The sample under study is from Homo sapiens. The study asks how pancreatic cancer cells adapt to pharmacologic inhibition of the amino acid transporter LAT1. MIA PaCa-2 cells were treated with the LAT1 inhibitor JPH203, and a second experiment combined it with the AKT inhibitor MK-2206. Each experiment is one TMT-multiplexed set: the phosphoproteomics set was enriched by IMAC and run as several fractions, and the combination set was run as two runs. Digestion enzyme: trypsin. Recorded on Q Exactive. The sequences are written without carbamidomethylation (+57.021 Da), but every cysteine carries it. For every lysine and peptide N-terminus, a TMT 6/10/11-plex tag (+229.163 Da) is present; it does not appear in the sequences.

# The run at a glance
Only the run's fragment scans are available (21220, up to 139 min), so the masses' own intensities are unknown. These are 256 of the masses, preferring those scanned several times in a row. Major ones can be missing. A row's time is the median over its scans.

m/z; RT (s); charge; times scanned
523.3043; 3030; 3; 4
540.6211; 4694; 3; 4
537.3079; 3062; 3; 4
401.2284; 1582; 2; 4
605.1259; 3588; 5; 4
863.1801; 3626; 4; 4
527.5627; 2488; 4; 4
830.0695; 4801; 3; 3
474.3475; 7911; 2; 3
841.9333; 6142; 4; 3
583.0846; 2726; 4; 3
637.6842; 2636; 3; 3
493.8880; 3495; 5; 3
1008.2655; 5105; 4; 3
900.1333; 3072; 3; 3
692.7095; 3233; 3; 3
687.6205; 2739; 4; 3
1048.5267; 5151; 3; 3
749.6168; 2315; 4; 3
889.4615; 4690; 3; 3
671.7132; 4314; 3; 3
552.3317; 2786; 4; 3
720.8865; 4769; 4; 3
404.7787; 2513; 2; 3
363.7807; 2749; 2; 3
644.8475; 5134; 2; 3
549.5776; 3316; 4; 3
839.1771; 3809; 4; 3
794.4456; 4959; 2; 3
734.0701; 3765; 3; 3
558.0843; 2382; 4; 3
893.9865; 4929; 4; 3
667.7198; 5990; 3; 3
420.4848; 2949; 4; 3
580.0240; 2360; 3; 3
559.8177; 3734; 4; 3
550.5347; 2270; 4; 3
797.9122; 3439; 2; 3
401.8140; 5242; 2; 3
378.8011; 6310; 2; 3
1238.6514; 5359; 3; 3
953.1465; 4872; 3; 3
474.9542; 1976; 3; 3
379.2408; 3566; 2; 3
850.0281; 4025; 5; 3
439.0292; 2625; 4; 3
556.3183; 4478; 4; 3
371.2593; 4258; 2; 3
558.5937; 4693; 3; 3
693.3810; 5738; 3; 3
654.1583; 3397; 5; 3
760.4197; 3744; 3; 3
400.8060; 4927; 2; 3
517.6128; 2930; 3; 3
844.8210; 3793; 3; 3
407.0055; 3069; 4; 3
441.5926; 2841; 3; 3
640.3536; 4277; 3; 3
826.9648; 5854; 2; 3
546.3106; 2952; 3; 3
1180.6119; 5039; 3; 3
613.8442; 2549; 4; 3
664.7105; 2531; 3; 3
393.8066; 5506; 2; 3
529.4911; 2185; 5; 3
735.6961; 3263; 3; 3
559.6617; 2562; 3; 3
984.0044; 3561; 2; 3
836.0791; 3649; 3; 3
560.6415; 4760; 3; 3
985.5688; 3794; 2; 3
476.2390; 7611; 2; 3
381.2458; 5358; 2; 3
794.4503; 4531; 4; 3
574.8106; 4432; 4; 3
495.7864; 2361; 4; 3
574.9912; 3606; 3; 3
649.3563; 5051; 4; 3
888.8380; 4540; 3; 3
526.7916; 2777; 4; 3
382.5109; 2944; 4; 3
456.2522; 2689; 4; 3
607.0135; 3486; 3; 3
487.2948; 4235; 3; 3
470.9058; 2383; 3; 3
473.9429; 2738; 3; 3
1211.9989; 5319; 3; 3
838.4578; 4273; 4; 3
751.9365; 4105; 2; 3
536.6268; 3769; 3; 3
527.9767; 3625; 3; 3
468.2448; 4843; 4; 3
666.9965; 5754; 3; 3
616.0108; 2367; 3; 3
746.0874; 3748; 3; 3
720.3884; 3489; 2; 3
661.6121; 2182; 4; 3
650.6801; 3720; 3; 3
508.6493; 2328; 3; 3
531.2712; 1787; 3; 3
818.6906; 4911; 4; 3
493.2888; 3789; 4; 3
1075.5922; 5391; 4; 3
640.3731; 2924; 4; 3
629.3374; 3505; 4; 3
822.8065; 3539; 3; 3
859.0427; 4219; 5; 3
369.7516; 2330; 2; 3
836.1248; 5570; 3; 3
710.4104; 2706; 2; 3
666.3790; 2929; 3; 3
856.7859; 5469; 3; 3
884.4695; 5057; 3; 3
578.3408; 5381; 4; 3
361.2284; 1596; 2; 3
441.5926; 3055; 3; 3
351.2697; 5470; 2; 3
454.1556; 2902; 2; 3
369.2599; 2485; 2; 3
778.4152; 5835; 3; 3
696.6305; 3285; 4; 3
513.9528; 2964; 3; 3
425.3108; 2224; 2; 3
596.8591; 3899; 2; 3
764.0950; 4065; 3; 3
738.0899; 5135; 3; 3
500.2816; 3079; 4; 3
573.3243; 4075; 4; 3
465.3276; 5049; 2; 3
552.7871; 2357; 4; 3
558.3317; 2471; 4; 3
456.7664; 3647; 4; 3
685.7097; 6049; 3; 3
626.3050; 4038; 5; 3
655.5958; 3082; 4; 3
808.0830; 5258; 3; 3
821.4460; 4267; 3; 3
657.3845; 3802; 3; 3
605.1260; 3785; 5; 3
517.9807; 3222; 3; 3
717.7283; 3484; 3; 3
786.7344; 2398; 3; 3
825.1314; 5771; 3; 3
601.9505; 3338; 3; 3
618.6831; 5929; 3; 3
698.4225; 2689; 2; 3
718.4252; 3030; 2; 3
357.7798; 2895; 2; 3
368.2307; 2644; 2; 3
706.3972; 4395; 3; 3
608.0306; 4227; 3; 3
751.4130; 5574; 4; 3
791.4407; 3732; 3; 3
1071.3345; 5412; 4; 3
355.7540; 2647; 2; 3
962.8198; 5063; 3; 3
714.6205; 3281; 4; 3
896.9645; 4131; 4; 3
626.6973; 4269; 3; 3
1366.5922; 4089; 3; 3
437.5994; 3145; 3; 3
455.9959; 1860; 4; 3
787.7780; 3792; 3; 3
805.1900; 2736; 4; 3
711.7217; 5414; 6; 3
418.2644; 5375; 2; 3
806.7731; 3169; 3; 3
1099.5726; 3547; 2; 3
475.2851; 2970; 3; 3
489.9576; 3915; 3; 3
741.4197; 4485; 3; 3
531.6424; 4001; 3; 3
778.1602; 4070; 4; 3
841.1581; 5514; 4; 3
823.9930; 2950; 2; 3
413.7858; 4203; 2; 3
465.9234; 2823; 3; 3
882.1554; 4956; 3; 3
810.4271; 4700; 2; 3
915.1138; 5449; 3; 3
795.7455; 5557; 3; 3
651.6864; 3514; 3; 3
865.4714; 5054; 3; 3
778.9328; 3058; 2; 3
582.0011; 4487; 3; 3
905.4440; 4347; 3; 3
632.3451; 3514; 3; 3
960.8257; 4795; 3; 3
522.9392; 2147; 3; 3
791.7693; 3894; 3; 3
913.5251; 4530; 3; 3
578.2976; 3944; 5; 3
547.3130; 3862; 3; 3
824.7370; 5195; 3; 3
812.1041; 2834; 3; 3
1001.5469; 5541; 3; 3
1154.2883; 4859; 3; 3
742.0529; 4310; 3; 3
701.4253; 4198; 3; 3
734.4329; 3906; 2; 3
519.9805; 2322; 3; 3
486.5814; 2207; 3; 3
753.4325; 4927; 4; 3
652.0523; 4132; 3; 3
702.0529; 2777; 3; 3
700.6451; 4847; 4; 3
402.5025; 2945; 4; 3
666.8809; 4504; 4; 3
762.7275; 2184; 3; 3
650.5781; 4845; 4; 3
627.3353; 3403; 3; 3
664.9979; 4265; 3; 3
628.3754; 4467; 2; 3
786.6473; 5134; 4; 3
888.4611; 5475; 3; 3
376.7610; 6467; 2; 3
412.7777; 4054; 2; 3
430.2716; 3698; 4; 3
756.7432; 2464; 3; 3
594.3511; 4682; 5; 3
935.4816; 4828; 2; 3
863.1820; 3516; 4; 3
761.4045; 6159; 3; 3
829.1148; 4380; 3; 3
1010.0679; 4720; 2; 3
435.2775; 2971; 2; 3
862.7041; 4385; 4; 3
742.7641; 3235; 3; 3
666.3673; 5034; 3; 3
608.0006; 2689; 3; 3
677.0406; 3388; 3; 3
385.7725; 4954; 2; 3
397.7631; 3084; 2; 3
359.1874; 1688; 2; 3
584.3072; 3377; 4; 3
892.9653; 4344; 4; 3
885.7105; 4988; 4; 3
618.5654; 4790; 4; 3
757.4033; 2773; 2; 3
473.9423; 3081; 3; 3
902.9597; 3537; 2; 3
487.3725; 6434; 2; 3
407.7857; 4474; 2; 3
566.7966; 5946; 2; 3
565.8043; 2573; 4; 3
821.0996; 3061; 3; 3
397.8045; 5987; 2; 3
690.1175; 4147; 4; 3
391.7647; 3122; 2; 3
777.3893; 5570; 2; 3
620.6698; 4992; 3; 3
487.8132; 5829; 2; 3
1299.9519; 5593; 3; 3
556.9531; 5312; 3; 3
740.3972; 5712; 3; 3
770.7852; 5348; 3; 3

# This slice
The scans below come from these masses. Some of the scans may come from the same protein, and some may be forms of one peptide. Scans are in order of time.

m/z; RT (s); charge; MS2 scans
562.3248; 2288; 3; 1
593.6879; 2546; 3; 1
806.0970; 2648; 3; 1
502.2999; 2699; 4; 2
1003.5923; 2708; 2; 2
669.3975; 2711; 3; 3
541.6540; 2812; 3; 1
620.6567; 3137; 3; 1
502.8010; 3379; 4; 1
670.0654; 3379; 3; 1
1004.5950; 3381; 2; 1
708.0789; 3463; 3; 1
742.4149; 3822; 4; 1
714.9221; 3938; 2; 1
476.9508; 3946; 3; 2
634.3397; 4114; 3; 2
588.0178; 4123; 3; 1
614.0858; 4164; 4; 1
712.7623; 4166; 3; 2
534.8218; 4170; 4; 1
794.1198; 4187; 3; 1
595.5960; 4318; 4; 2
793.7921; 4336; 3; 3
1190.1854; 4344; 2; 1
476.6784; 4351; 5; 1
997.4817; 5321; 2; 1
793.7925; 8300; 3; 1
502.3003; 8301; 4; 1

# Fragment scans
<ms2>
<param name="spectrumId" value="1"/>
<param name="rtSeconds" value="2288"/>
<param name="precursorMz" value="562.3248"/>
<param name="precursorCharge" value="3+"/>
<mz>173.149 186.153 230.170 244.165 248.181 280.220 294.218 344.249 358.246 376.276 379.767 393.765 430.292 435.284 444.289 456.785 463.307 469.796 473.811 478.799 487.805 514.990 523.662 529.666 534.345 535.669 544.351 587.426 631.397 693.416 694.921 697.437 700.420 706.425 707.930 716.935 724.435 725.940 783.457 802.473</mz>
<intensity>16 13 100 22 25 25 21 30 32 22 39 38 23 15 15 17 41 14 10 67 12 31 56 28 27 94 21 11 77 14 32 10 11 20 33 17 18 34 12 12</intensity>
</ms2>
Annotated peaks: 376.276 is y1; 463.307 is y2; 534.345 is y3; 631.397 is y4; 587.426 is b1; 294.218 is b1++; 358.246 is b2++; 393.765 is b3++; 444.289 is b4++; 700.420 is y5-H3PO4; 435.284 is b4-H2O++; 478.799 is b5-H3PO4++; 529.666 is p-H3PO4+++; 230.170 is cleaved tag
Ranking: {"KQATS(+79.97)PASK": 0.85, "KQAT(+79.97)SPASK": 0.10}
The fragments leave the site open.

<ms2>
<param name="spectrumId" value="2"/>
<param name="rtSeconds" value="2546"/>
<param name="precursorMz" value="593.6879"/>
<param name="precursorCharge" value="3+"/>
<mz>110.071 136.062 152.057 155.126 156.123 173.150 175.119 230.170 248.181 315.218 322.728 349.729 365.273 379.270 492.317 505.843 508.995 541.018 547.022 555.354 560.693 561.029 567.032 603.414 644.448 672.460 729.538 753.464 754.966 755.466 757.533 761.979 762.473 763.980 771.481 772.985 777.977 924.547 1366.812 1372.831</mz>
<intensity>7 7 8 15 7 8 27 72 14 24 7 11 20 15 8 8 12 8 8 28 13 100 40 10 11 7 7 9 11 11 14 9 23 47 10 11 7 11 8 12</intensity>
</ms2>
Annotated peaks: 175.119 is y1; 315.218 is y3++; 644.448 is b2; 322.728 is b2++; 757.533 is b3; 379.270 is b3++; 492.317 is b5++; 349.729 is y4-H3PO4++; 924.547 is y6-H3PO4; 729.538 is a3; 561.029 is p-H3PO4+++; 230.170 is cleaved tag
Ranking: {"GKLPES(+79.97)PKR": 0.99}

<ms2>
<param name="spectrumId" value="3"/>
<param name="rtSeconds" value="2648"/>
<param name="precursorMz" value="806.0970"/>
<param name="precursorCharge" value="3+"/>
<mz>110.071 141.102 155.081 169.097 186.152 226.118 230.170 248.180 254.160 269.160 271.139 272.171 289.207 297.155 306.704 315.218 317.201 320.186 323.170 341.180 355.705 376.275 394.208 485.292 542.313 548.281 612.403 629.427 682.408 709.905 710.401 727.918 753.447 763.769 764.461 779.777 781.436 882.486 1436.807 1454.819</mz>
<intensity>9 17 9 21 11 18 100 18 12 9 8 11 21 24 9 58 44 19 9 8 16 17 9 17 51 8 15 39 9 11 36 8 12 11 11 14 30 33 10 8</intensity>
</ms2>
Annotated peaks: 376.275 is y1; 629.427 is y3; 315.218 is y3++; 317.201 is b1; 485.292 is b3; 542.313 is b4; 710.401 is b6; 781.436 is b7; 882.486 is b8; 612.403 is y3-NH3; 306.704 is y3-NH3++; 1436.807 is y12-H3PO4; 289.207 is a1; 682.408 is a6; 753.447 is a7; 141.102 is int(PA-CO); 155.081 is int(GP); 169.097 is int(PA); 226.118 is int(PAG); 254.160 is int(PR); 271.139 is int(AQA); 297.155 is int(PAQ); 323.170 is int(PAGP); 341.180 is int(PAAT); 394.208 is int(PAGPA); 230.170 is cleaved tag
Ranking: {"SPAGPAATPAQAQAAST(+79.97)PRK": 0.85}

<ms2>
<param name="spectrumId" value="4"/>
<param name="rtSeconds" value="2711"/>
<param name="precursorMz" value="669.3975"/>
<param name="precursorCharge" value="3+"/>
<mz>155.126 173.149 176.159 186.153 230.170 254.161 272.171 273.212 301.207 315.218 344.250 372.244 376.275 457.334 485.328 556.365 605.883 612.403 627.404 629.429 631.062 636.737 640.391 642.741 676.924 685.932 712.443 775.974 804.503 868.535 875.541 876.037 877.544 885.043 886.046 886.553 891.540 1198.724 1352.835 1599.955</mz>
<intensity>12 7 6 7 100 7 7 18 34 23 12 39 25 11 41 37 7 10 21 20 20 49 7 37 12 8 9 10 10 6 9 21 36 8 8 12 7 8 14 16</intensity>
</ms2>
Annotated peaks: 376.275 is y1; 629.429 is y3; 315.218 is y3++; 301.207 is b1; 372.244 is b2; 485.328 is b3; 556.365 is b4; 605.883 is b8++; 612.403 is y3-NH3; 1352.835 is y8-H3PO4; 676.924 is y8-H3PO4++; 712.443 is y9-H3PO4++; 804.503 is y11-H3PO4++; 640.391 is b9-H3PO4++; 273.212 is a1; 344.250 is a2; 457.334 is a3; 636.737 is p-H3PO4+++; 254.161 is int(PR); 230.170 is cleaved tag
Ranking: {"AALAPAKES(+79.97)PRK": 0.99}

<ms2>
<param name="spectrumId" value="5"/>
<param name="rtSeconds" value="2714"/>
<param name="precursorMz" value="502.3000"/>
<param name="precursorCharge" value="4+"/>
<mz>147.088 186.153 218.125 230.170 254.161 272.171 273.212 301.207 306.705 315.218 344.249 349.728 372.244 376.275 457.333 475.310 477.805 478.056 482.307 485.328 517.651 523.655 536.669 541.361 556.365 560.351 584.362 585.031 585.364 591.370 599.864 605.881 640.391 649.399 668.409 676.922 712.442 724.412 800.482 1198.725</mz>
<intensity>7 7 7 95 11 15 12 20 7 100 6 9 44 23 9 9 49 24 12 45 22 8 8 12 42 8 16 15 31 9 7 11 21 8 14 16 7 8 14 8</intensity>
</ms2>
The same neutral mass as scan 4, in a different charge state and at about the same time. Recurring here: scan 4's b1, b2, b3, b4, b8++, y1 and y3++.
Annotated peaks: 376.275 is y1; 315.218 is y3++; 301.207 is b1; 372.244 is b2; 485.328 is b3; 556.365 is b4; 541.361 is b7++; 605.881 is b8++; 306.705 is y3-NH3++; 349.728 is y4-H3PO4++; 676.922 is y8-H3PO4++; 712.442 is y9-H3PO4++; 640.391 is b9-H3PO4++; 273.212 is a1; 344.249 is a2; 457.333 is a3; 477.805 is p-H3PO4++++; 254.161 is int(PR); 230.170 is cleaved tag; 478.056 is p-H3PO4++++ isotope
Ranking: {"AALAPAKES(+79.97)PRK": 0.99}

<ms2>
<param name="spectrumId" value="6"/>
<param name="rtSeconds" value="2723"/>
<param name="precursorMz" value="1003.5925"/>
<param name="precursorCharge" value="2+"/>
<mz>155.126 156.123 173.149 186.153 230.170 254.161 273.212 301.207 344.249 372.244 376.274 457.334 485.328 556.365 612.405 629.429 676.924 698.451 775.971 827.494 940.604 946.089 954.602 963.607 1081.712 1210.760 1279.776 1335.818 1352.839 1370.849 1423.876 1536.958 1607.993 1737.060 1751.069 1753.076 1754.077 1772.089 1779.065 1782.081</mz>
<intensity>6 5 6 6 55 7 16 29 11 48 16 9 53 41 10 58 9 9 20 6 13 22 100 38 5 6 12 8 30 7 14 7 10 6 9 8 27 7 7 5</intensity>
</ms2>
Same neutral mass as scan 4, in a different charge state and at about the same time. Recurring here: that scan's b1, b2, b3, b4, y1 and y3.
Annotated peaks: 376.274 is y1; 629.429 is y3; 301.207 is b1; 372.244 is b2; 485.328 is b3; 556.365 is b4; 1081.712 is b7; 1210.760 is b8; 612.405 is y3-NH3; 698.451 is y4-H3PO4; 827.494 is y5-H3PO4; 1352.839 is y8-H3PO4; 676.924 is y8-H3PO4++; 1423.876 is y9-H3PO4; 1536.958 is y10-H3PO4; 1607.993 is y11-H3PO4; 1279.776 is b9-H3PO4; 273.212 is a1; 344.249 is a2; 457.334 is a3; 954.602 is p-H3PO4++; 254.161 is int(PR); 230.170 is cleaved tag
Ranking: {"AALAPAKES(+79.97)PRK": 0.99}

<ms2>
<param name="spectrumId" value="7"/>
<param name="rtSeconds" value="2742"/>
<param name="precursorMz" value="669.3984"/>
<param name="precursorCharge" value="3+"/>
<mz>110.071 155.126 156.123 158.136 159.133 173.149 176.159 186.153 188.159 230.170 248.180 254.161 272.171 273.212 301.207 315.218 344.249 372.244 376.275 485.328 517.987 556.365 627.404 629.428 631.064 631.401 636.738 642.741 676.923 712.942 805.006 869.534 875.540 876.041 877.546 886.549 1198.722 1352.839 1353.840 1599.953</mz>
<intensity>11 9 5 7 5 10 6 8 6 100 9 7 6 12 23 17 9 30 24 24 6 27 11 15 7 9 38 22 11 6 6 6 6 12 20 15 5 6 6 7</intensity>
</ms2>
The same neutral mass as scan 5, at another charge and at about the same time. The peaks in common include scan 5's b1, b2, b3, b4, y1 and y3++.
Annotated peaks: 376.275 is y1; 629.428 is y3; 315.218 is y3++; 301.207 is b1; 372.244 is b2; 485.328 is b3; 556.365 is b4; 1352.839 is y8-H3PO4; 676.923 is y8-H3PO4++; 273.212 is a1; 344.249 is a2; 636.738 is p-H3PO4+++; 254.161 is int(PR); 230.170 is cleaved tag; 1353.840 is y8-H3PO4 isotope
Ranking: {"AALAPAKES(+79.97)PRK": 0.99}

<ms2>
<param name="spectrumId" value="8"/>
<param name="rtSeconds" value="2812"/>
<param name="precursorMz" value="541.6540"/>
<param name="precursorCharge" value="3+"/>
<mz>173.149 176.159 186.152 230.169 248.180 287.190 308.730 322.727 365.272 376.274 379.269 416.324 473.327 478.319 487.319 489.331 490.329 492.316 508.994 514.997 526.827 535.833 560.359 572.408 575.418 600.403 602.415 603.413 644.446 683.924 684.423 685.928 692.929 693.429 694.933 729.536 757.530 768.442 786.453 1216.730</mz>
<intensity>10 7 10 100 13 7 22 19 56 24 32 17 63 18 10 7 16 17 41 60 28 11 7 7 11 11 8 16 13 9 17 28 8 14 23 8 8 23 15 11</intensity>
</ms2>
Relative to scan 2, the neutral mass is about 156.10 Da lighter. Recurring here: that scan's b2, b2++, b3, b3++ and b5++.
Annotated peaks: 376.274 is y1; 473.327 is y2; 287.190 is b1; 644.446 is b2; 322.727 is b2++; 757.530 is b3; 379.269 is b3++; 492.316 is b5++; 768.442 is y5-H3PO4; 526.827 is b6-H3PO4++; 729.536 is a3; 508.994 is p-H3PO4+++; 230.169 is cleaved tag
Ranking: {"GKLPES(+79.97)PK": 0.99}

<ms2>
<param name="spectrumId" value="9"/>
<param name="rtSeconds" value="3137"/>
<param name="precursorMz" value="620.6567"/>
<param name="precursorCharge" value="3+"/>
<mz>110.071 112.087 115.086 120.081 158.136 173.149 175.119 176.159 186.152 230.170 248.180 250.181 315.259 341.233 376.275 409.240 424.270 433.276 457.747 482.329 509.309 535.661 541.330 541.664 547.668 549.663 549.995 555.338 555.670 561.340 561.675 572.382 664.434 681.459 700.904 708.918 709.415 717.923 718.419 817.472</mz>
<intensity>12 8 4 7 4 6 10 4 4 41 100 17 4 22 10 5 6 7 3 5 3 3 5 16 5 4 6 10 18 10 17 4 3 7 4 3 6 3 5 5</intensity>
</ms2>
Annotated peaks: 175.119 is y1; 250.181 is b2++; 482.329 is b2-NH3; 315.259 is a1; 110.071 is imm H; 112.087 is imm R-NH3; 120.081 is imm F; 230.170 is cleaved tag
Ranking: {"LRLMDPQACSHFR": 0.60}

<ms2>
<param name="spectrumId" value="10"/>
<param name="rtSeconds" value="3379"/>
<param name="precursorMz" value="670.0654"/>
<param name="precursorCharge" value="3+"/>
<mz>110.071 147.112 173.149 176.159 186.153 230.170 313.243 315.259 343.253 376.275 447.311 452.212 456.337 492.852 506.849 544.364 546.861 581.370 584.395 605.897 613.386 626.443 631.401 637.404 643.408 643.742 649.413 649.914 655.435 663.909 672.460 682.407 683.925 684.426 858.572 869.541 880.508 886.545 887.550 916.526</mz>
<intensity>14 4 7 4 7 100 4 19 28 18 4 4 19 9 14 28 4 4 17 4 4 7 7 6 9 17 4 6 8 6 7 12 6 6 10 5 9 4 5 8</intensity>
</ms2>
Annotated peaks: 376.275 is y1; 447.311 is y2; 544.364 is y3; 343.253 is b1; 456.337 is b2; 584.395 is b3; 655.435 is b4; 506.849 is b5++; 605.897 is b7++; 649.413 is b8++; 613.386 is y4-H3PO4; 663.909 is y9-H3PO4++; 546.861 is b6-NH3++; 683.925 is b9-H3PO4++; 315.259 is a1; 637.404 is p-H3PO4+++; 230.170 is cleaved tag; 649.914 is b8++ isotope; 684.426 is b9-H3PO4++ isotope
Ranking: {"ILQAKPTSS(+79.97)PAK": 0.85, "ILQAKPTS(+79.97)SPAK": 0.15}
The fragments leave the site open.

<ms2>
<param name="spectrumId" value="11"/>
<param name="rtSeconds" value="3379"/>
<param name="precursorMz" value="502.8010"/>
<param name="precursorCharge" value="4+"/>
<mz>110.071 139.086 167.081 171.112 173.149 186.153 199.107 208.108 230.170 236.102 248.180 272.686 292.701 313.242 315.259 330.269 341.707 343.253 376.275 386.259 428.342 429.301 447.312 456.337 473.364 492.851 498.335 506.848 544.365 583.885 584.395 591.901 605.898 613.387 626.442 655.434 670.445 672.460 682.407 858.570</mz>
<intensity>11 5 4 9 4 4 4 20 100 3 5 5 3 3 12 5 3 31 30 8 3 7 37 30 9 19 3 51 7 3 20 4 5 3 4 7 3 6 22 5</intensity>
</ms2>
Same neutral mass as scan 10, in a different charge state and at about the same time. The peaks in common include that scan's b2, b3, b4, b5++, b7++, y1, y2 and y3.
Annotated peaks: 376.275 is y1; 447.312 is y2; 544.365 is y3; 272.686 is y3++; 343.253 is b1; 456.337 is b2; 584.395 is b3; 655.434 is b4; 506.848 is b5++; 605.898 is b7++; 429.301 is y2-H2O; 613.387 is y4-H3PO4; 498.335 is b5-NH3++; 315.259 is a1; 428.342 is a2; 171.112 is int(PT-CO); 199.107 is int(PT); 670.445 is int(LQAK); 230.170 is cleaved tag
Ranking: {"ILQAKPTSS(+79.97)PAK": 0.85, "ILQAKPTS(+79.97)SPAK": 0.10}
The fragments leave the site open.

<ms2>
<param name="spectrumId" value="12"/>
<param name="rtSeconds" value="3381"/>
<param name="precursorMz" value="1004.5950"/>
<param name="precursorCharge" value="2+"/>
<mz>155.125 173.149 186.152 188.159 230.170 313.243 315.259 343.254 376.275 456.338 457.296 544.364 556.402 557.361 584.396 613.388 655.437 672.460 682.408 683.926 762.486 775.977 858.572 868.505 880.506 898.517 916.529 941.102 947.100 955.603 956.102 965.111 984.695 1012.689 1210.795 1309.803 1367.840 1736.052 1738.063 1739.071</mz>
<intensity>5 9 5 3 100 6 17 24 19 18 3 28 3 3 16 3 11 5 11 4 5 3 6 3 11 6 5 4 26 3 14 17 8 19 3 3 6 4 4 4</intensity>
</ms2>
Same neutral mass as scan 11, at another charge and at about the same time. Shared peaks include that scan's b1, b2, b3, b4, y1 and y3.
Annotated peaks: 376.275 is y1; 544.364 is y3; 343.254 is b1; 456.338 is b2; 584.396 is b3; 655.437 is b4; 1012.689 is b5; 1210.795 is b7; 613.388 is y4-H3PO4; 898.517 is y7-H3PO4; 683.926 is b9-H3PO4++; 315.259 is a1; 556.402 is a3; 984.695 is a5; 955.603 is p-H3PO4++; 557.361 is int(QAK); 230.170 is cleaved tag
Ranking: {"ILQAKPTSS(+79.97)PAK": 0.90, "ILQAKPTS(+79.97)SPAK": 0.05}
The fragments leave the site open.

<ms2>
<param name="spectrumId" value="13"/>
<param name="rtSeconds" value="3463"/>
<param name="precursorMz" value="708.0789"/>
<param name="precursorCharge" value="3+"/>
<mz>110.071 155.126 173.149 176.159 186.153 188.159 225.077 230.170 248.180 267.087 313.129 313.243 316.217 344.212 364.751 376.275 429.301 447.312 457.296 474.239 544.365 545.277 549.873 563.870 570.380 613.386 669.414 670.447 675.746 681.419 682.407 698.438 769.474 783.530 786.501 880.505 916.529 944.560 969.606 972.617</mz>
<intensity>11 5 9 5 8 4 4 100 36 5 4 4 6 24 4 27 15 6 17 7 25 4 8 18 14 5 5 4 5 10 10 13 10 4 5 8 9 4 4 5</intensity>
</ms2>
Compared with scan 12, the neutral mass is about 114.04 Da heavier. Shared peaks include scan 12's y1 and y3. Shifted by that mass: that scan's b1 to 457.296 (b2 here), b2 to 570.380 (b3 here), b3 to 698.438 (b4 here), b4 to 769.474 (b5 here).
Annotated peaks: 376.275 is y1; 447.312 is y2; 544.365 is y3; 344.212 is b1; 457.296 is b2; 570.380 is b3; 698.438 is b4; 769.474 is b5; 563.870 is b6++; 613.386 is y4-H3PO4; 316.217 is a1; 429.301 is a2; 670.447 is a4; 230.170 is cleaved tag
Ranking: {"NILQAKPTSS(+79.97)PAK": 0.90, "NILQAKPTS(+79.97)SPAK": 0.05}
The fragments leave the site open.

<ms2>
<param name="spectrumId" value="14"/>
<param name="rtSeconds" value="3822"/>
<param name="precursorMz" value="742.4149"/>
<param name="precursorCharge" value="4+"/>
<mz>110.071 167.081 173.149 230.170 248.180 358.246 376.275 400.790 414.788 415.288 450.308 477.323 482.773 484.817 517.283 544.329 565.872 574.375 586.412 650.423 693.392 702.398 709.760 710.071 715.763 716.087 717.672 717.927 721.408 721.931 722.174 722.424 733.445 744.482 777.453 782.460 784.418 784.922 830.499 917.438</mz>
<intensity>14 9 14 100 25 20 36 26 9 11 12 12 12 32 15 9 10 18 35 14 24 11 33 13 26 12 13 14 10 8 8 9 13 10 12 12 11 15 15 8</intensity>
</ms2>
Annotated peaks: 376.275 is y1; 586.412 is y3; 650.423 is y8++; 358.246 is b3++; 414.788 is b4++; 450.308 is b5++; 484.817 is b6-H3PO4++; 784.418 is b11-H3PO4++; 544.329 is int(GKE); 230.170 is cleaved tag; 415.288 is b4++ isotope; 784.922 is b11-H3PO4++ isotope
Ranking: {"KAGLAS(+79.97)PEEEDAVGKEPLK selected as M+2": 0.90}

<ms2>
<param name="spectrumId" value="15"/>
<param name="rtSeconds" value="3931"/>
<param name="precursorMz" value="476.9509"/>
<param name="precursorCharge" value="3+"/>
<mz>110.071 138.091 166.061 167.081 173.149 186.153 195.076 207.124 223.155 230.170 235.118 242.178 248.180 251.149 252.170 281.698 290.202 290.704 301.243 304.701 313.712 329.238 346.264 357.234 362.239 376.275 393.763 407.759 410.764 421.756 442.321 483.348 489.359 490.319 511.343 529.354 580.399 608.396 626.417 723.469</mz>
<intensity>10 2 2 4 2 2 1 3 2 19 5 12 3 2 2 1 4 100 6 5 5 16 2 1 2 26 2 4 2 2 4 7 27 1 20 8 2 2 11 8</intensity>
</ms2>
Annotated peaks: 376.275 is y1; 489.359 is y2; 626.417 is y3; 313.712 is y3++; 723.469 is y4; 362.239 is y4++; 410.764 is y5++; 329.238 is b1; 442.321 is b2; 511.343 is b3-H3PO4; 608.396 is b4-H3PO4; 421.756 is b6-H3PO4++; 301.243 is a1; 207.124 is int(PH-CO); 223.155 is int(HI-CO); 235.118 is int(PH); 251.149 is int(HI); 110.071 is imm H; 230.170 is cleaved tag
Ranking: {"VLS(+79.97)PPHIK": 0.99}

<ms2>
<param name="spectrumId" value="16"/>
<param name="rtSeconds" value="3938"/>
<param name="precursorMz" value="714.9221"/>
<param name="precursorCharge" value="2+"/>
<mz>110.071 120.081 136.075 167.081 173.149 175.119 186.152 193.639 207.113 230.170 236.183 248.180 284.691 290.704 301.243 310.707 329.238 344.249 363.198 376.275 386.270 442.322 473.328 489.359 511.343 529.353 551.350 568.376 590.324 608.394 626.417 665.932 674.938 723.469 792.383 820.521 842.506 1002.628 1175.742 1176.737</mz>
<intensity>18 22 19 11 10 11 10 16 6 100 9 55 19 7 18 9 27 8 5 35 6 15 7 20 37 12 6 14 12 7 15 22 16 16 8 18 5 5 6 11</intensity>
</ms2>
Same neutral mass as scan 15, at another charge and at about the same time. Shared peaks include that scan's b1, b2, y1, y2, y3 and y4.
Annotated peaks: 376.275 is y1; 489.359 is y2; 626.417 is y3; 723.469 is y4; 820.521 is y5; 329.238 is b1; 442.322 is b2; 1002.628 is y7-H3PO4; 511.343 is b3-H3PO4; 608.394 is b4-H3PO4; 842.506 is b6-H3PO4; 301.243 is a1; 665.932 is p-H3PO4++; 110.071 is imm H; 230.170 is cleaved tag
Ranking: {"VLS(+79.97)PPHIK": 0.99}

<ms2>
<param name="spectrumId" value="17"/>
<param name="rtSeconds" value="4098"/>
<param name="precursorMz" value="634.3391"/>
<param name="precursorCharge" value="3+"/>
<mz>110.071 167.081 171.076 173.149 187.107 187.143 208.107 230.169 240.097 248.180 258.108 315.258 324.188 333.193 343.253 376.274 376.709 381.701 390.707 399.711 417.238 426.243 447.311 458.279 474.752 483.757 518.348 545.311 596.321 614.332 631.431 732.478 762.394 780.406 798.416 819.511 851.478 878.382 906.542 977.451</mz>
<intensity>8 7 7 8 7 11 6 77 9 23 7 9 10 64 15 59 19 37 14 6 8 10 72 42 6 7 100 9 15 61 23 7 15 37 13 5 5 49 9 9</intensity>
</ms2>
Annotated peaks: 376.274 is y1; 447.311 is y2; 518.348 is y3; 631.431 is y4; 732.478 is y5; 819.511 is y6; 906.542 is y7; 343.253 is b1; 458.279 is b2; 545.311 is b3; 614.332 is b4-H3PO4; 798.416 is b6-H3PO4; 878.382 is b6-H2O; 977.451 is b7-H2O; 315.258 is a1; 187.107 is int(SV); 230.169 is cleaved tag
Ranking: {"LDSS(+79.97)PSVSSTLAAK": 0.98}

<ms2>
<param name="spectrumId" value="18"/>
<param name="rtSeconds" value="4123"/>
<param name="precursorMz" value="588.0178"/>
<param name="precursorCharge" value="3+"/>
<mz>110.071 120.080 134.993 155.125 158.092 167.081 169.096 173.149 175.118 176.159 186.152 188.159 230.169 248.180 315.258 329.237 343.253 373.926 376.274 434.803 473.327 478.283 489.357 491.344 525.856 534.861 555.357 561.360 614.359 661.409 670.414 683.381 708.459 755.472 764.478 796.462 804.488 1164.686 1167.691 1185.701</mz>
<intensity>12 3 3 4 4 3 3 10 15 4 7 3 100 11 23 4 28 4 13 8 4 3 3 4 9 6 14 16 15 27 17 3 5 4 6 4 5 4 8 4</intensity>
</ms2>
Annotated peaks: 175.118 is y1; 614.359 is y5; 343.253 is b1; 434.803 is b4++; 491.344 is b5++; 158.092 is y1-NH3; 683.381 is y6-H3PO4; 796.462 is y7-H3PO4; 661.409 is y10-H3PO4++; 525.856 is b6-H3PO4++; 315.258 is a1; 555.357 is p-H3PO4+++; 230.169 is cleaved tag
Ranking: {"IPAKLS(+79.97)PTQLR": 0.99}

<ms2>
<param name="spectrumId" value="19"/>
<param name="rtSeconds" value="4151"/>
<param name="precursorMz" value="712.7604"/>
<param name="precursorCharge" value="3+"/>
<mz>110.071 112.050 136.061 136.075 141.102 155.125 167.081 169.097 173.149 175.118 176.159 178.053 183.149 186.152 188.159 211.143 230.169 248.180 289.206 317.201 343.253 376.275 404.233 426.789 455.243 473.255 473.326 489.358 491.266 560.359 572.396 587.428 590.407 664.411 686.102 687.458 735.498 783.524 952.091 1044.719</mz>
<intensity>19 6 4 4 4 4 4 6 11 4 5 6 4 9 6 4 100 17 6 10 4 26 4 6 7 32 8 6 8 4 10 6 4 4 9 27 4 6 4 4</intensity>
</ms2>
Annotated peaks: 376.275 is y1; 489.358 is y2; 590.407 is y3; 687.458 is y4; 1044.719 is y5; 783.524 is y10++; 317.201 is b1; 404.233 is b2; 572.396 is y3-H2O; 473.255 is b3-H3PO4; 289.206 is a1; 230.169 is cleaved tag
Ranking: {"SSS(+79.97)PPILTKPTLK": 0.80, "SSSPPILT(+79.97)KPTLK": 0.20}
The fragments leave the site open.

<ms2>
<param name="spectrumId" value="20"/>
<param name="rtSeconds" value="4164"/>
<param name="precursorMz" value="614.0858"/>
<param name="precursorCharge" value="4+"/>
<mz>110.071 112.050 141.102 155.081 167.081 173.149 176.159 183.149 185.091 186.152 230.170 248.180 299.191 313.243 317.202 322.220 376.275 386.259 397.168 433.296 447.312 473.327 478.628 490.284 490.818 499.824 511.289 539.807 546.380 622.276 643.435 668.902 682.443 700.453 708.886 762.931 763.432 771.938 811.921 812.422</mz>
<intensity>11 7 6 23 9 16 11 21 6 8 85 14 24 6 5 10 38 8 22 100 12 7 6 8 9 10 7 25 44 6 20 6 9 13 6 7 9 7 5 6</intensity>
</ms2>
Annotated peaks: 376.275 is y1; 433.296 is y2; 546.380 is y3; 643.435 is y4; 322.220 is y4++; 700.453 is y5; 397.168 is b1; 622.276 is b3; 539.807 is b5++; 811.921 is b11++; 490.818 is b5-H3PO4++; 668.902 is b9-H3PO4++; 708.886 is b9-H2O++; 762.931 is b11-H3PO4++; 155.081 is int(GP); 682.443 is int(PQVK); 230.170 is cleaved tag; 763.432 is b11-H3PO4++ isotope; 812.422 is b11++ isotope
Ranking: {"S(+79.97)PQVKPASTMGMGPLGK": 0.99}

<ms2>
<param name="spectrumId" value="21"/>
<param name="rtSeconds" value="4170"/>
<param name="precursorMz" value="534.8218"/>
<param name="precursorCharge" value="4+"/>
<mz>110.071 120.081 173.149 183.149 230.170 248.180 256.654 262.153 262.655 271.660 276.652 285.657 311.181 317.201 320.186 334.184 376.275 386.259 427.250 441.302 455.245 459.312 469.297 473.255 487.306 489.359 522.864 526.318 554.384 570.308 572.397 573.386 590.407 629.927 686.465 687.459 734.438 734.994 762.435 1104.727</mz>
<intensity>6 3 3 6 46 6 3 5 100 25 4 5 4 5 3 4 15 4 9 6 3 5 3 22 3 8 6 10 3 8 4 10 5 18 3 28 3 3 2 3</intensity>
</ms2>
Annotated peaks: 376.275 is y1; 489.359 is y2; 590.407 is y3; 687.459 is y4; 522.864 is y5++; 573.386 is y6++; 629.927 is y7++; 686.465 is y8++; 734.994 is y9++; 317.201 is b1; 572.397 is y3-H2O; 473.255 is b3-H3PO4; 570.308 is b4-H3PO4; 230.170 is cleaved tag
Ranking: {"SSS(+79.97)PPILTKPTLK": 0.75, "SS(+79.97)SPPILTKPTLK": 0.20}
The fragments leave the site open.

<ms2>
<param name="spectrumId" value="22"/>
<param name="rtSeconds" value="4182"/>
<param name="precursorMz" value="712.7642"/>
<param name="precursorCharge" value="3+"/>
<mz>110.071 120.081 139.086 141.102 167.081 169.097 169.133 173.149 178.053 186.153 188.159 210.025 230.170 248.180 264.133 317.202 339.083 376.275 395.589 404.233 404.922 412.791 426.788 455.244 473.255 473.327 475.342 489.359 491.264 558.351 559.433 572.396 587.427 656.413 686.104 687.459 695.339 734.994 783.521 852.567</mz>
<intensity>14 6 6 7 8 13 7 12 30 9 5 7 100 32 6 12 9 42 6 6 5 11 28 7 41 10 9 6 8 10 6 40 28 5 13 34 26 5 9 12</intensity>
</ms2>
Annotated peaks: 376.275 is y1; 489.359 is y2; 687.459 is y4; 734.994 is y9++; 783.521 is y10++; 317.202 is b1; 404.233 is b2; 572.396 is y3-H2O; 473.255 is b3-H3PO4; 230.170 is cleaved tag
Ranking: {"SSS(+79.97)PPILTKPTLK": 0.85}

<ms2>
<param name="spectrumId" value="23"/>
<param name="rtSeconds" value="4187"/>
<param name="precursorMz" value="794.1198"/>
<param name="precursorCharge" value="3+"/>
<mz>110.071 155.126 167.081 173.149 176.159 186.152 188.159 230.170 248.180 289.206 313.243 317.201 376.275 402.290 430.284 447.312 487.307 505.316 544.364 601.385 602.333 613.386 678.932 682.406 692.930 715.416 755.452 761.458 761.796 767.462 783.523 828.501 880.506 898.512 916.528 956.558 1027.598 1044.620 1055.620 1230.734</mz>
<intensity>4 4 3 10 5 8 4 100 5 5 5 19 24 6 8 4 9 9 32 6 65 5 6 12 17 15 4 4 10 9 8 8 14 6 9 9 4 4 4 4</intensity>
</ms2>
Annotated peaks: 376.275 is y1; 447.312 is y2; 544.364 is y3; 317.201 is b1; 430.284 is b2; 487.307 is b3; 613.386 is y4-H3PO4; 898.512 is y7-H3PO4; 289.206 is a1; 402.290 is a2; 230.170 is cleaved tag
Ranking: {"SLGNILQAKPTSS(+79.97)PAK selected as M+1": 0.55}

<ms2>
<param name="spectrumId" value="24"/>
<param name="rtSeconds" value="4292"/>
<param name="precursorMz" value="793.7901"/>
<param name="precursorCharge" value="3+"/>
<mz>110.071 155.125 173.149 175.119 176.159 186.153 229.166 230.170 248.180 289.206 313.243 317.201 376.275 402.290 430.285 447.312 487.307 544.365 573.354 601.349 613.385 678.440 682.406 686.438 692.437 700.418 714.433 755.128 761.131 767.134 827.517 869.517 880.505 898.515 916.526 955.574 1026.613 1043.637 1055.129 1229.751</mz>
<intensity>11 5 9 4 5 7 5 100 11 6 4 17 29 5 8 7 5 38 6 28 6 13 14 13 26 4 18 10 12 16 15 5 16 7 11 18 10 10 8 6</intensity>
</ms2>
Against scan 13, this peptide measures about 257.13 Da heavier. Shared peaks include that scan's y1, y2 and y3. Moved by the same mass: that scan's b1 to 601.349 (b4 here), b2 to 714.433 (b5 here), b3 to 827.517 (b6 here), b4 to 955.574 (b7 here), b5 to 1026.613 (b8 here).
Annotated peaks: 376.275 is y1; 447.312 is y2; 544.365 is y3; 317.201 is b1; 430.285 is b2; 487.307 is b3; 601.349 is b4; 714.433 is b5; 827.517 is b6; 955.574 is b7; 1026.613 is b8; 692.437 is b9++; 613.385 is y4-H3PO4; 700.418 is y5-H3PO4; 898.515 is y7-H3PO4; 869.517 is b13-H3PO4++; 289.206 is a1; 402.290 is a2; 573.354 is a4; 686.438 is a5; 761.131 is p-H3PO4+++; 230.170 is cleaved tag
Ranking: {"SLGNILQAKPTSS(+79.97)PAK": 0.90, "SLGNILQAKPTS(+79.97)SPAK": 0.05}
The fragments leave the site open.

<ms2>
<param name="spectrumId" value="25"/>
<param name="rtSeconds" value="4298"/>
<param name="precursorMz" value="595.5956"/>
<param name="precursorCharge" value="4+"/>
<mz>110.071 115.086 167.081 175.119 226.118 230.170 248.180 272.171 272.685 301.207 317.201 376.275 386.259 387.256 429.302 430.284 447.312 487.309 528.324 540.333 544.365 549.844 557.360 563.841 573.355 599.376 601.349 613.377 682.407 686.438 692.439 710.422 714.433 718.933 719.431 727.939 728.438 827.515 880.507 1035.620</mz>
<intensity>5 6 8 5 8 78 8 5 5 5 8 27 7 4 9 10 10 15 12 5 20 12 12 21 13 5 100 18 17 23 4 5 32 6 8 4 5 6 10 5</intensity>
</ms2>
Same neutral mass as scan 24, in a different charge state and at about the same time. Shared peaks include that scan's b3, b4, b5, b6, b9++, y1, y2 and y3.
Annotated peaks: 376.275 is y1; 447.312 is y2; 544.365 is y3; 272.685 is y3++; 317.201 is b1; 430.284 is b2; 487.309 is b3; 601.349 is b4; 714.433 is b5; 827.515 is b6; 692.439 is b9++; 429.302 is y2-H2O; 727.939 is y10-H3PO4++; 573.355 is a4; 686.438 is a5; 557.360 is int(QAK); 230.170 is cleaved tag; 728.438 is y10-H3PO4++ isotope
Ranking: {"SLGNILQAKPTSS(+79.97)PAK": 0.85, "SLGNILQAKPTS(+79.97)SPAK": 0.05}
The fragments leave the site open.

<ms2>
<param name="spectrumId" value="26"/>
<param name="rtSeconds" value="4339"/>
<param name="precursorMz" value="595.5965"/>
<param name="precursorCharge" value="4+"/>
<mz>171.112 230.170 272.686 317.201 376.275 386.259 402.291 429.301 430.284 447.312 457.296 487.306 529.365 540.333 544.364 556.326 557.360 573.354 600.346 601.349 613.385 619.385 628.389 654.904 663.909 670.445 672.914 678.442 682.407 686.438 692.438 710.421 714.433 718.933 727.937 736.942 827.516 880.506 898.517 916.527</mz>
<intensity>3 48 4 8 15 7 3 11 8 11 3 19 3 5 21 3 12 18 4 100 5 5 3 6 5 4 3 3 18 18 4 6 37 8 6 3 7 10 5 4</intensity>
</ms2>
The same precursor as scan 25. Shared peaks include that scan's b4, b5, b6, b9++, y1, y2, y3 and y3++.
Annotated peaks: 376.275 is y1; 447.312 is y2; 544.364 is y3; 272.686 is y3++; 317.201 is b1; 430.284 is b2; 487.306 is b3; 601.349 is b4; 714.433 is b5; 827.516 is b6; 692.438 is b9++; 429.301 is y2-H2O; 613.385 is y4-H3PO4; 898.517 is y7-H3PO4; 628.389 is y8-H3PO4++; 663.909 is y9-H3PO4++; 727.937 is y10-H3PO4++; 402.291 is a2; 573.354 is a4; 686.438 is a5; 171.112 is int(LG); 557.360 is int(QAK); 670.445 is int(LQAK); 230.170 is cleaved tag
Ranking: {"SLGNILQAKPTSS(+79.97)PAK": 0.85, "SLGNILQAKPTS(+79.97)SPAK": 0.05}
The fragments leave the site open.

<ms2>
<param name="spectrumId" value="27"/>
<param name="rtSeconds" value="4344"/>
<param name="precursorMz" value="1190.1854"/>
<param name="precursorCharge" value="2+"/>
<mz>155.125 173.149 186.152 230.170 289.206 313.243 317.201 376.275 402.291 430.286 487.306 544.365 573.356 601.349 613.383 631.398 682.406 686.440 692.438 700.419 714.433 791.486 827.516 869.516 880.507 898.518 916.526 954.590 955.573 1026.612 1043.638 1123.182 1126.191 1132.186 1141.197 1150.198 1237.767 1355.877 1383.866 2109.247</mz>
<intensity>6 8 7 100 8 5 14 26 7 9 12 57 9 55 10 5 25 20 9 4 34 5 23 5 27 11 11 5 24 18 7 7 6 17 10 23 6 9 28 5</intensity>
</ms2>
The same neutral mass as scan 26, in a different charge state and at about the same time. The peaks in common include that scan's b2, b3, b4, b5, b6, b9++, y1 and y3.
Annotated peaks: 376.275 is y1; 544.365 is y3; 317.201 is b1; 430.286 is b2; 487.306 is b3; 601.349 is b4; 714.433 is b5; 827.516 is b6; 955.573 is b7; 1026.612 is b8; 1383.866 is b9; 692.438 is b9++; 791.486 is b11++; 613.383 is y4-H3PO4; 700.419 is y5-H3PO4; 898.518 is y7-H3PO4; 869.516 is b13-H3PO4++; 289.206 is a1; 402.291 is a2; 573.356 is a4; 686.440 is a5; 1355.877 is a9; 1141.197 is p-H3PO4++; 230.170 is cleaved tag
Ranking: {"SLGNILQAKPTSS(+79.97)PAK": 0.55, "SLGNILQAKPTS(+79.97)SPAK": 0.40}
The fragments leave the site open.

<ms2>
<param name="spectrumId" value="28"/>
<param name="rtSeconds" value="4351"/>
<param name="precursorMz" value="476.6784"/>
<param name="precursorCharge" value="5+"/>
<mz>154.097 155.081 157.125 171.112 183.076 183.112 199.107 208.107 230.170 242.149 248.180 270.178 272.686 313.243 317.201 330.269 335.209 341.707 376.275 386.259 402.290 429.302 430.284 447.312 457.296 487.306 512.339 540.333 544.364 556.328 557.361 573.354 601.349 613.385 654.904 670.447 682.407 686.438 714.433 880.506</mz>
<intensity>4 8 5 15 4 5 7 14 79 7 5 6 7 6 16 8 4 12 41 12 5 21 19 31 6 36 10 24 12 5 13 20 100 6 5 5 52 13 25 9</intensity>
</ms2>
Same neutral mass as scan 26, in a different charge state and at about the same time. Recurring here: scan 26's b2, b3, b4, b5, y1, y2, y3 and y3++.
Annotated peaks: 376.275 is y1; 447.312 is y2; 544.364 is y3; 272.686 is y3++; 317.201 is b1; 430.284 is b2; 487.306 is b3; 601.349 is b4; 714.433 is b5; 429.302 is y2-H2O; 613.385 is y4-H3PO4; 402.290 is a2; 573.354 is a4; 686.438 is a5; 171.112 is int(LG); 199.107 is int(PT); 242.149 is int(LQ); 557.361 is int(QAK); 670.447 is int(LQAK); 230.170 is cleaved tag
Ranking: {"SLGNILQAKPTSS(+79.97)PAK": 0.85, "SLGNILQAKPTS(+79.97)SPAK": 0.10, "SLGNILQAKPT(+79.97)SSPAK": 0.05}
The fragments leave the site open.

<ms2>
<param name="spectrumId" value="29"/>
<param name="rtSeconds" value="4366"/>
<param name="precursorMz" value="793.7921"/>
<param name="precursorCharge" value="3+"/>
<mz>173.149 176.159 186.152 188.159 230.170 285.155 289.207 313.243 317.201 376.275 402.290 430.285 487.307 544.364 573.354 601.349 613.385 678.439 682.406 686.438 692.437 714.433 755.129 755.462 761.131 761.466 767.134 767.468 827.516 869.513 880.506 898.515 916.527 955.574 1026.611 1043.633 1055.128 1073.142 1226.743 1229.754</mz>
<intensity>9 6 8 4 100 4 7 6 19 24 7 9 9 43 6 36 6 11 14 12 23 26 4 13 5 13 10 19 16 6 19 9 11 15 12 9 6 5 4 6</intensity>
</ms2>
Same neutral mass as scan 28, in a different charge state and at about the same time. Shared peaks include scan 28's b1, b2, b3, b4, b5, y1 and y3.
Annotated peaks: 376.275 is y1; 544.364 is y3; 317.201 is b1; 430.285 is b2; 487.307 is b3; 601.349 is b4; 714.433 is b5; 827.516 is b6; 955.574 is b7; 1026.611 is b8; 692.437 is b9++; 613.385 is y4-H3PO4; 898.515 is y7-H3PO4; 869.513 is b13-H3PO4++; 289.207 is a1; 402.290 is a2; 573.354 is a4; 686.438 is a5; 761.131 is p-H3PO4+++; 285.155 is int(LGN); 230.170 is cleaved tag
Ranking: {"SLGNILQAKPTSS(+79.97)PAK": 0.90, "SLGNILQAKPTS(+79.97)SPAK": 0.05}
The fragments leave the site open.

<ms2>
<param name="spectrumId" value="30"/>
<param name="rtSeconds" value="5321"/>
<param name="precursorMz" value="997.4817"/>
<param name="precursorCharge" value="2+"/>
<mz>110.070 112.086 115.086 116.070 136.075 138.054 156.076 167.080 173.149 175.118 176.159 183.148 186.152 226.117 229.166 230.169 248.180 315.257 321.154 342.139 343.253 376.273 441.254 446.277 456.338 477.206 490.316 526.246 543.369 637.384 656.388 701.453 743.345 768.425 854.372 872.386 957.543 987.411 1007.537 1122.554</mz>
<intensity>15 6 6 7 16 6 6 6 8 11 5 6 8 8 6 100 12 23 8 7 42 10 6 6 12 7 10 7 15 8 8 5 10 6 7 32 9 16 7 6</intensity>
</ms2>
Annotated peaks: nothing assigned
Ranking: no confident match

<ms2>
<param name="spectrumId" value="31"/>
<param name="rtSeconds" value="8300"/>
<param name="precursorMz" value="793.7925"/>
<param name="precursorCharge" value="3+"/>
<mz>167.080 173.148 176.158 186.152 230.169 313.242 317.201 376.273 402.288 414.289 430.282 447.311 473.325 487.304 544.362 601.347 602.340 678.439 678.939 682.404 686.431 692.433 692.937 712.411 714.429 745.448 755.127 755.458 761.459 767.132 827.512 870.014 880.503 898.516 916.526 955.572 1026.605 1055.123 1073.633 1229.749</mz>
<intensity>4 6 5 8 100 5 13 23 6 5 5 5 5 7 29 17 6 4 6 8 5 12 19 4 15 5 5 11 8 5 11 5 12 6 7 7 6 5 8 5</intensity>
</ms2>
Same neutral mass as scan 28, at another charge, but 66 min later. Recurring here: that scan's b1, b2, b3, b4, b5, y1, y2 and y3.
Annotated peaks: 376.273 is y1; 447.311 is y2; 544.362 is y3; 317.201 is b1; 430.282 is b2; 487.304 is b3; 601.347 is b4; 714.429 is b5; 827.512 is b6; 955.572 is b7; 1026.605 is b8; 692.433 is b9++; 898.516 is y7-H3PO4; 402.288 is a2; 686.431 is a5; 230.169 is cleaved tag; 692.937 is b9++ isotope
Ranking: {"SLGNILQAKPTSS(+79.97)PAK": 0.65, "SLGNILQAKPTS(+79.97)SPAK": 0.20, "SLGNILQAKPT(+79.97)SSPAK": 0.15}
The fragments leave the site open.

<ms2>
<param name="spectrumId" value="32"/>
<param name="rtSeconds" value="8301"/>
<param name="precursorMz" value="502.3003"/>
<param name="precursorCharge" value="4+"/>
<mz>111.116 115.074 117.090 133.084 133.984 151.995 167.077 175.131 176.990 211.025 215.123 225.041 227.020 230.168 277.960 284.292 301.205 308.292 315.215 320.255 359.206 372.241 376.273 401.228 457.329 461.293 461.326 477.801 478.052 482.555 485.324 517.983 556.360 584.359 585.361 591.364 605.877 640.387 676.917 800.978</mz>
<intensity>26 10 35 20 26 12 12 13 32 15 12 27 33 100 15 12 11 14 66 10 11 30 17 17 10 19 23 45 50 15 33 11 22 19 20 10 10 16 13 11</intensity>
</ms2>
The same precursor as scan 5, but 93 min later. The peaks in common include that scan's b1, b2, b3, b4, b8++, y1 and y3++.
Annotated peaks: 376.273 is y1; 315.215 is y3++; 301.205 is b1; 372.241 is b2; 485.324 is b3; 556.360 is b4; 605.877 is b8++; 676.917 is y8-H3PO4++; 640.387 is b9-H3PO4++; 457.329 is a3; 477.801 is p-H3PO4++++; 230.168 is cleaved tag; 478.052 is p-H3PO4++++ isotope
Ranking: {"AALAPAKES(+79.97)PRK": 0.99}

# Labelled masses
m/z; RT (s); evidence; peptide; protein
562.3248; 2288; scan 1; KQATS(+79.97)PASK (site uncertain); UBTF
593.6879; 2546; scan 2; GKLPES(+79.97)PKR; UBTF
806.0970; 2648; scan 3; SPAGPAATPAQAQAAST(+79.97)PRK; TCOF1
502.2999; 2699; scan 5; AALAPAKES(+79.97)PRK; TCOF1
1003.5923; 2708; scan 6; AALAPAKES(+79.97)PRK; TCOF1
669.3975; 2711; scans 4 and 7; AALAPAKES(+79.97)PRK; TCOF1
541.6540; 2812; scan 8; GKLPES(+79.97)PK; UBTF
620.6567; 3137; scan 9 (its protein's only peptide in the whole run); LRLMDPQACSHFR (uncertain); CMA1, if the peptide is right (rests on one peptide)
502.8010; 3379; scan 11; ILQAKPTSS(+79.97)PAK (site uncertain); TCOF1
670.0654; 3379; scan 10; ILQAKPTSS(+79.97)PAK (site uncertain); TCOF1
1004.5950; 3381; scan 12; ILQAKPTSS(+79.97)PAK (site uncertain); TCOF1
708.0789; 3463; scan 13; NILQAKPTSS(+79.97)PAK (site uncertain); TCOF1
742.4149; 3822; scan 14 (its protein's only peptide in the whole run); KAGLAS(+79.97)PEEEDAVGKEPLK selected as M+2; TIMELESS (rests on one peptide)
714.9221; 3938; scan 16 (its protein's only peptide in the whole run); VLS(+79.97)PPHIK; UBAP1 (rests on one peptide)
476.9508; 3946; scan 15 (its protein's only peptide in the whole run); VLS(+79.97)PPHIK; UBAP1 (rests on one peptide)
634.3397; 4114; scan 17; LDSS(+79.97)PSVSSTLAAK; TCOF1
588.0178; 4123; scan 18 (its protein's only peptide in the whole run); IPAKLS(+79.97)PTQLR; TIMELESS (rests on one peptide)
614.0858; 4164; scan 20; S(+79.97)PQVKPASTMGMGPLGK; TCOF1
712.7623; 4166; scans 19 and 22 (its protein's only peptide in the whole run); SSS(+79.97)PPILTKPTLK; KAT6A (rests on one peptide)
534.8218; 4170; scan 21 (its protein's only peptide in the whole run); SSS(+79.97)PPILTKPTLK (site uncertain); KAT6A (rests on one peptide)
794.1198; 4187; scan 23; SLGNILQAKPTSS(+79.97)PAK selected as M+1 (uncertain); TCOF1, if the peptide is right
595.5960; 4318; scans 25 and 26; SLGNILQAKPTSS(+79.97)PAK (site uncertain); TCOF1
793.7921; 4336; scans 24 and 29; SLGNILQAKPTSS(+79.97)PAK (site uncertain); TCOF1
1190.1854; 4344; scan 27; SLGNILQAKPTSS(+79.97)PAK (site uncertain); TCOF1
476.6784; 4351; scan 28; SLGNILQAKPTSS(+79.97)PAK (site uncertain); TCOF1
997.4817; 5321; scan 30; unknown; -
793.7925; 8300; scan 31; SLGNILQAKPTSS(+79.97)PAK (site uncertain); TCOF1
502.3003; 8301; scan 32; AALAPAKES(+79.97)PRK; TCOF1

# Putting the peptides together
- Scans 1, 2 and 8: 3 peptides of Nucleolar transcription factor 1 (UBTF, P17480). These scans cover residues 385-393 and 479-487 of its 764 residues.
- Scans 3, 4, 5, 6, 7, 10, 11, 12, 13, 17, 20, 24, 25, 26, 27, 28, 29, 31 and 32: 7 peptides of Treacle protein (TCOF1, Q13428). These scans cover residues 503-519, 571-586, 898-909, 967-986 and 1225-1238 of its 1488 residues. Scan 23 may belong here too.
- Scans 14 and 18: 2 peptides of Protein timeless homolog (TIMELESS, Q9UNS1). These scans cover residues 1082-1092 and 1144-1162 of its 1208 residues.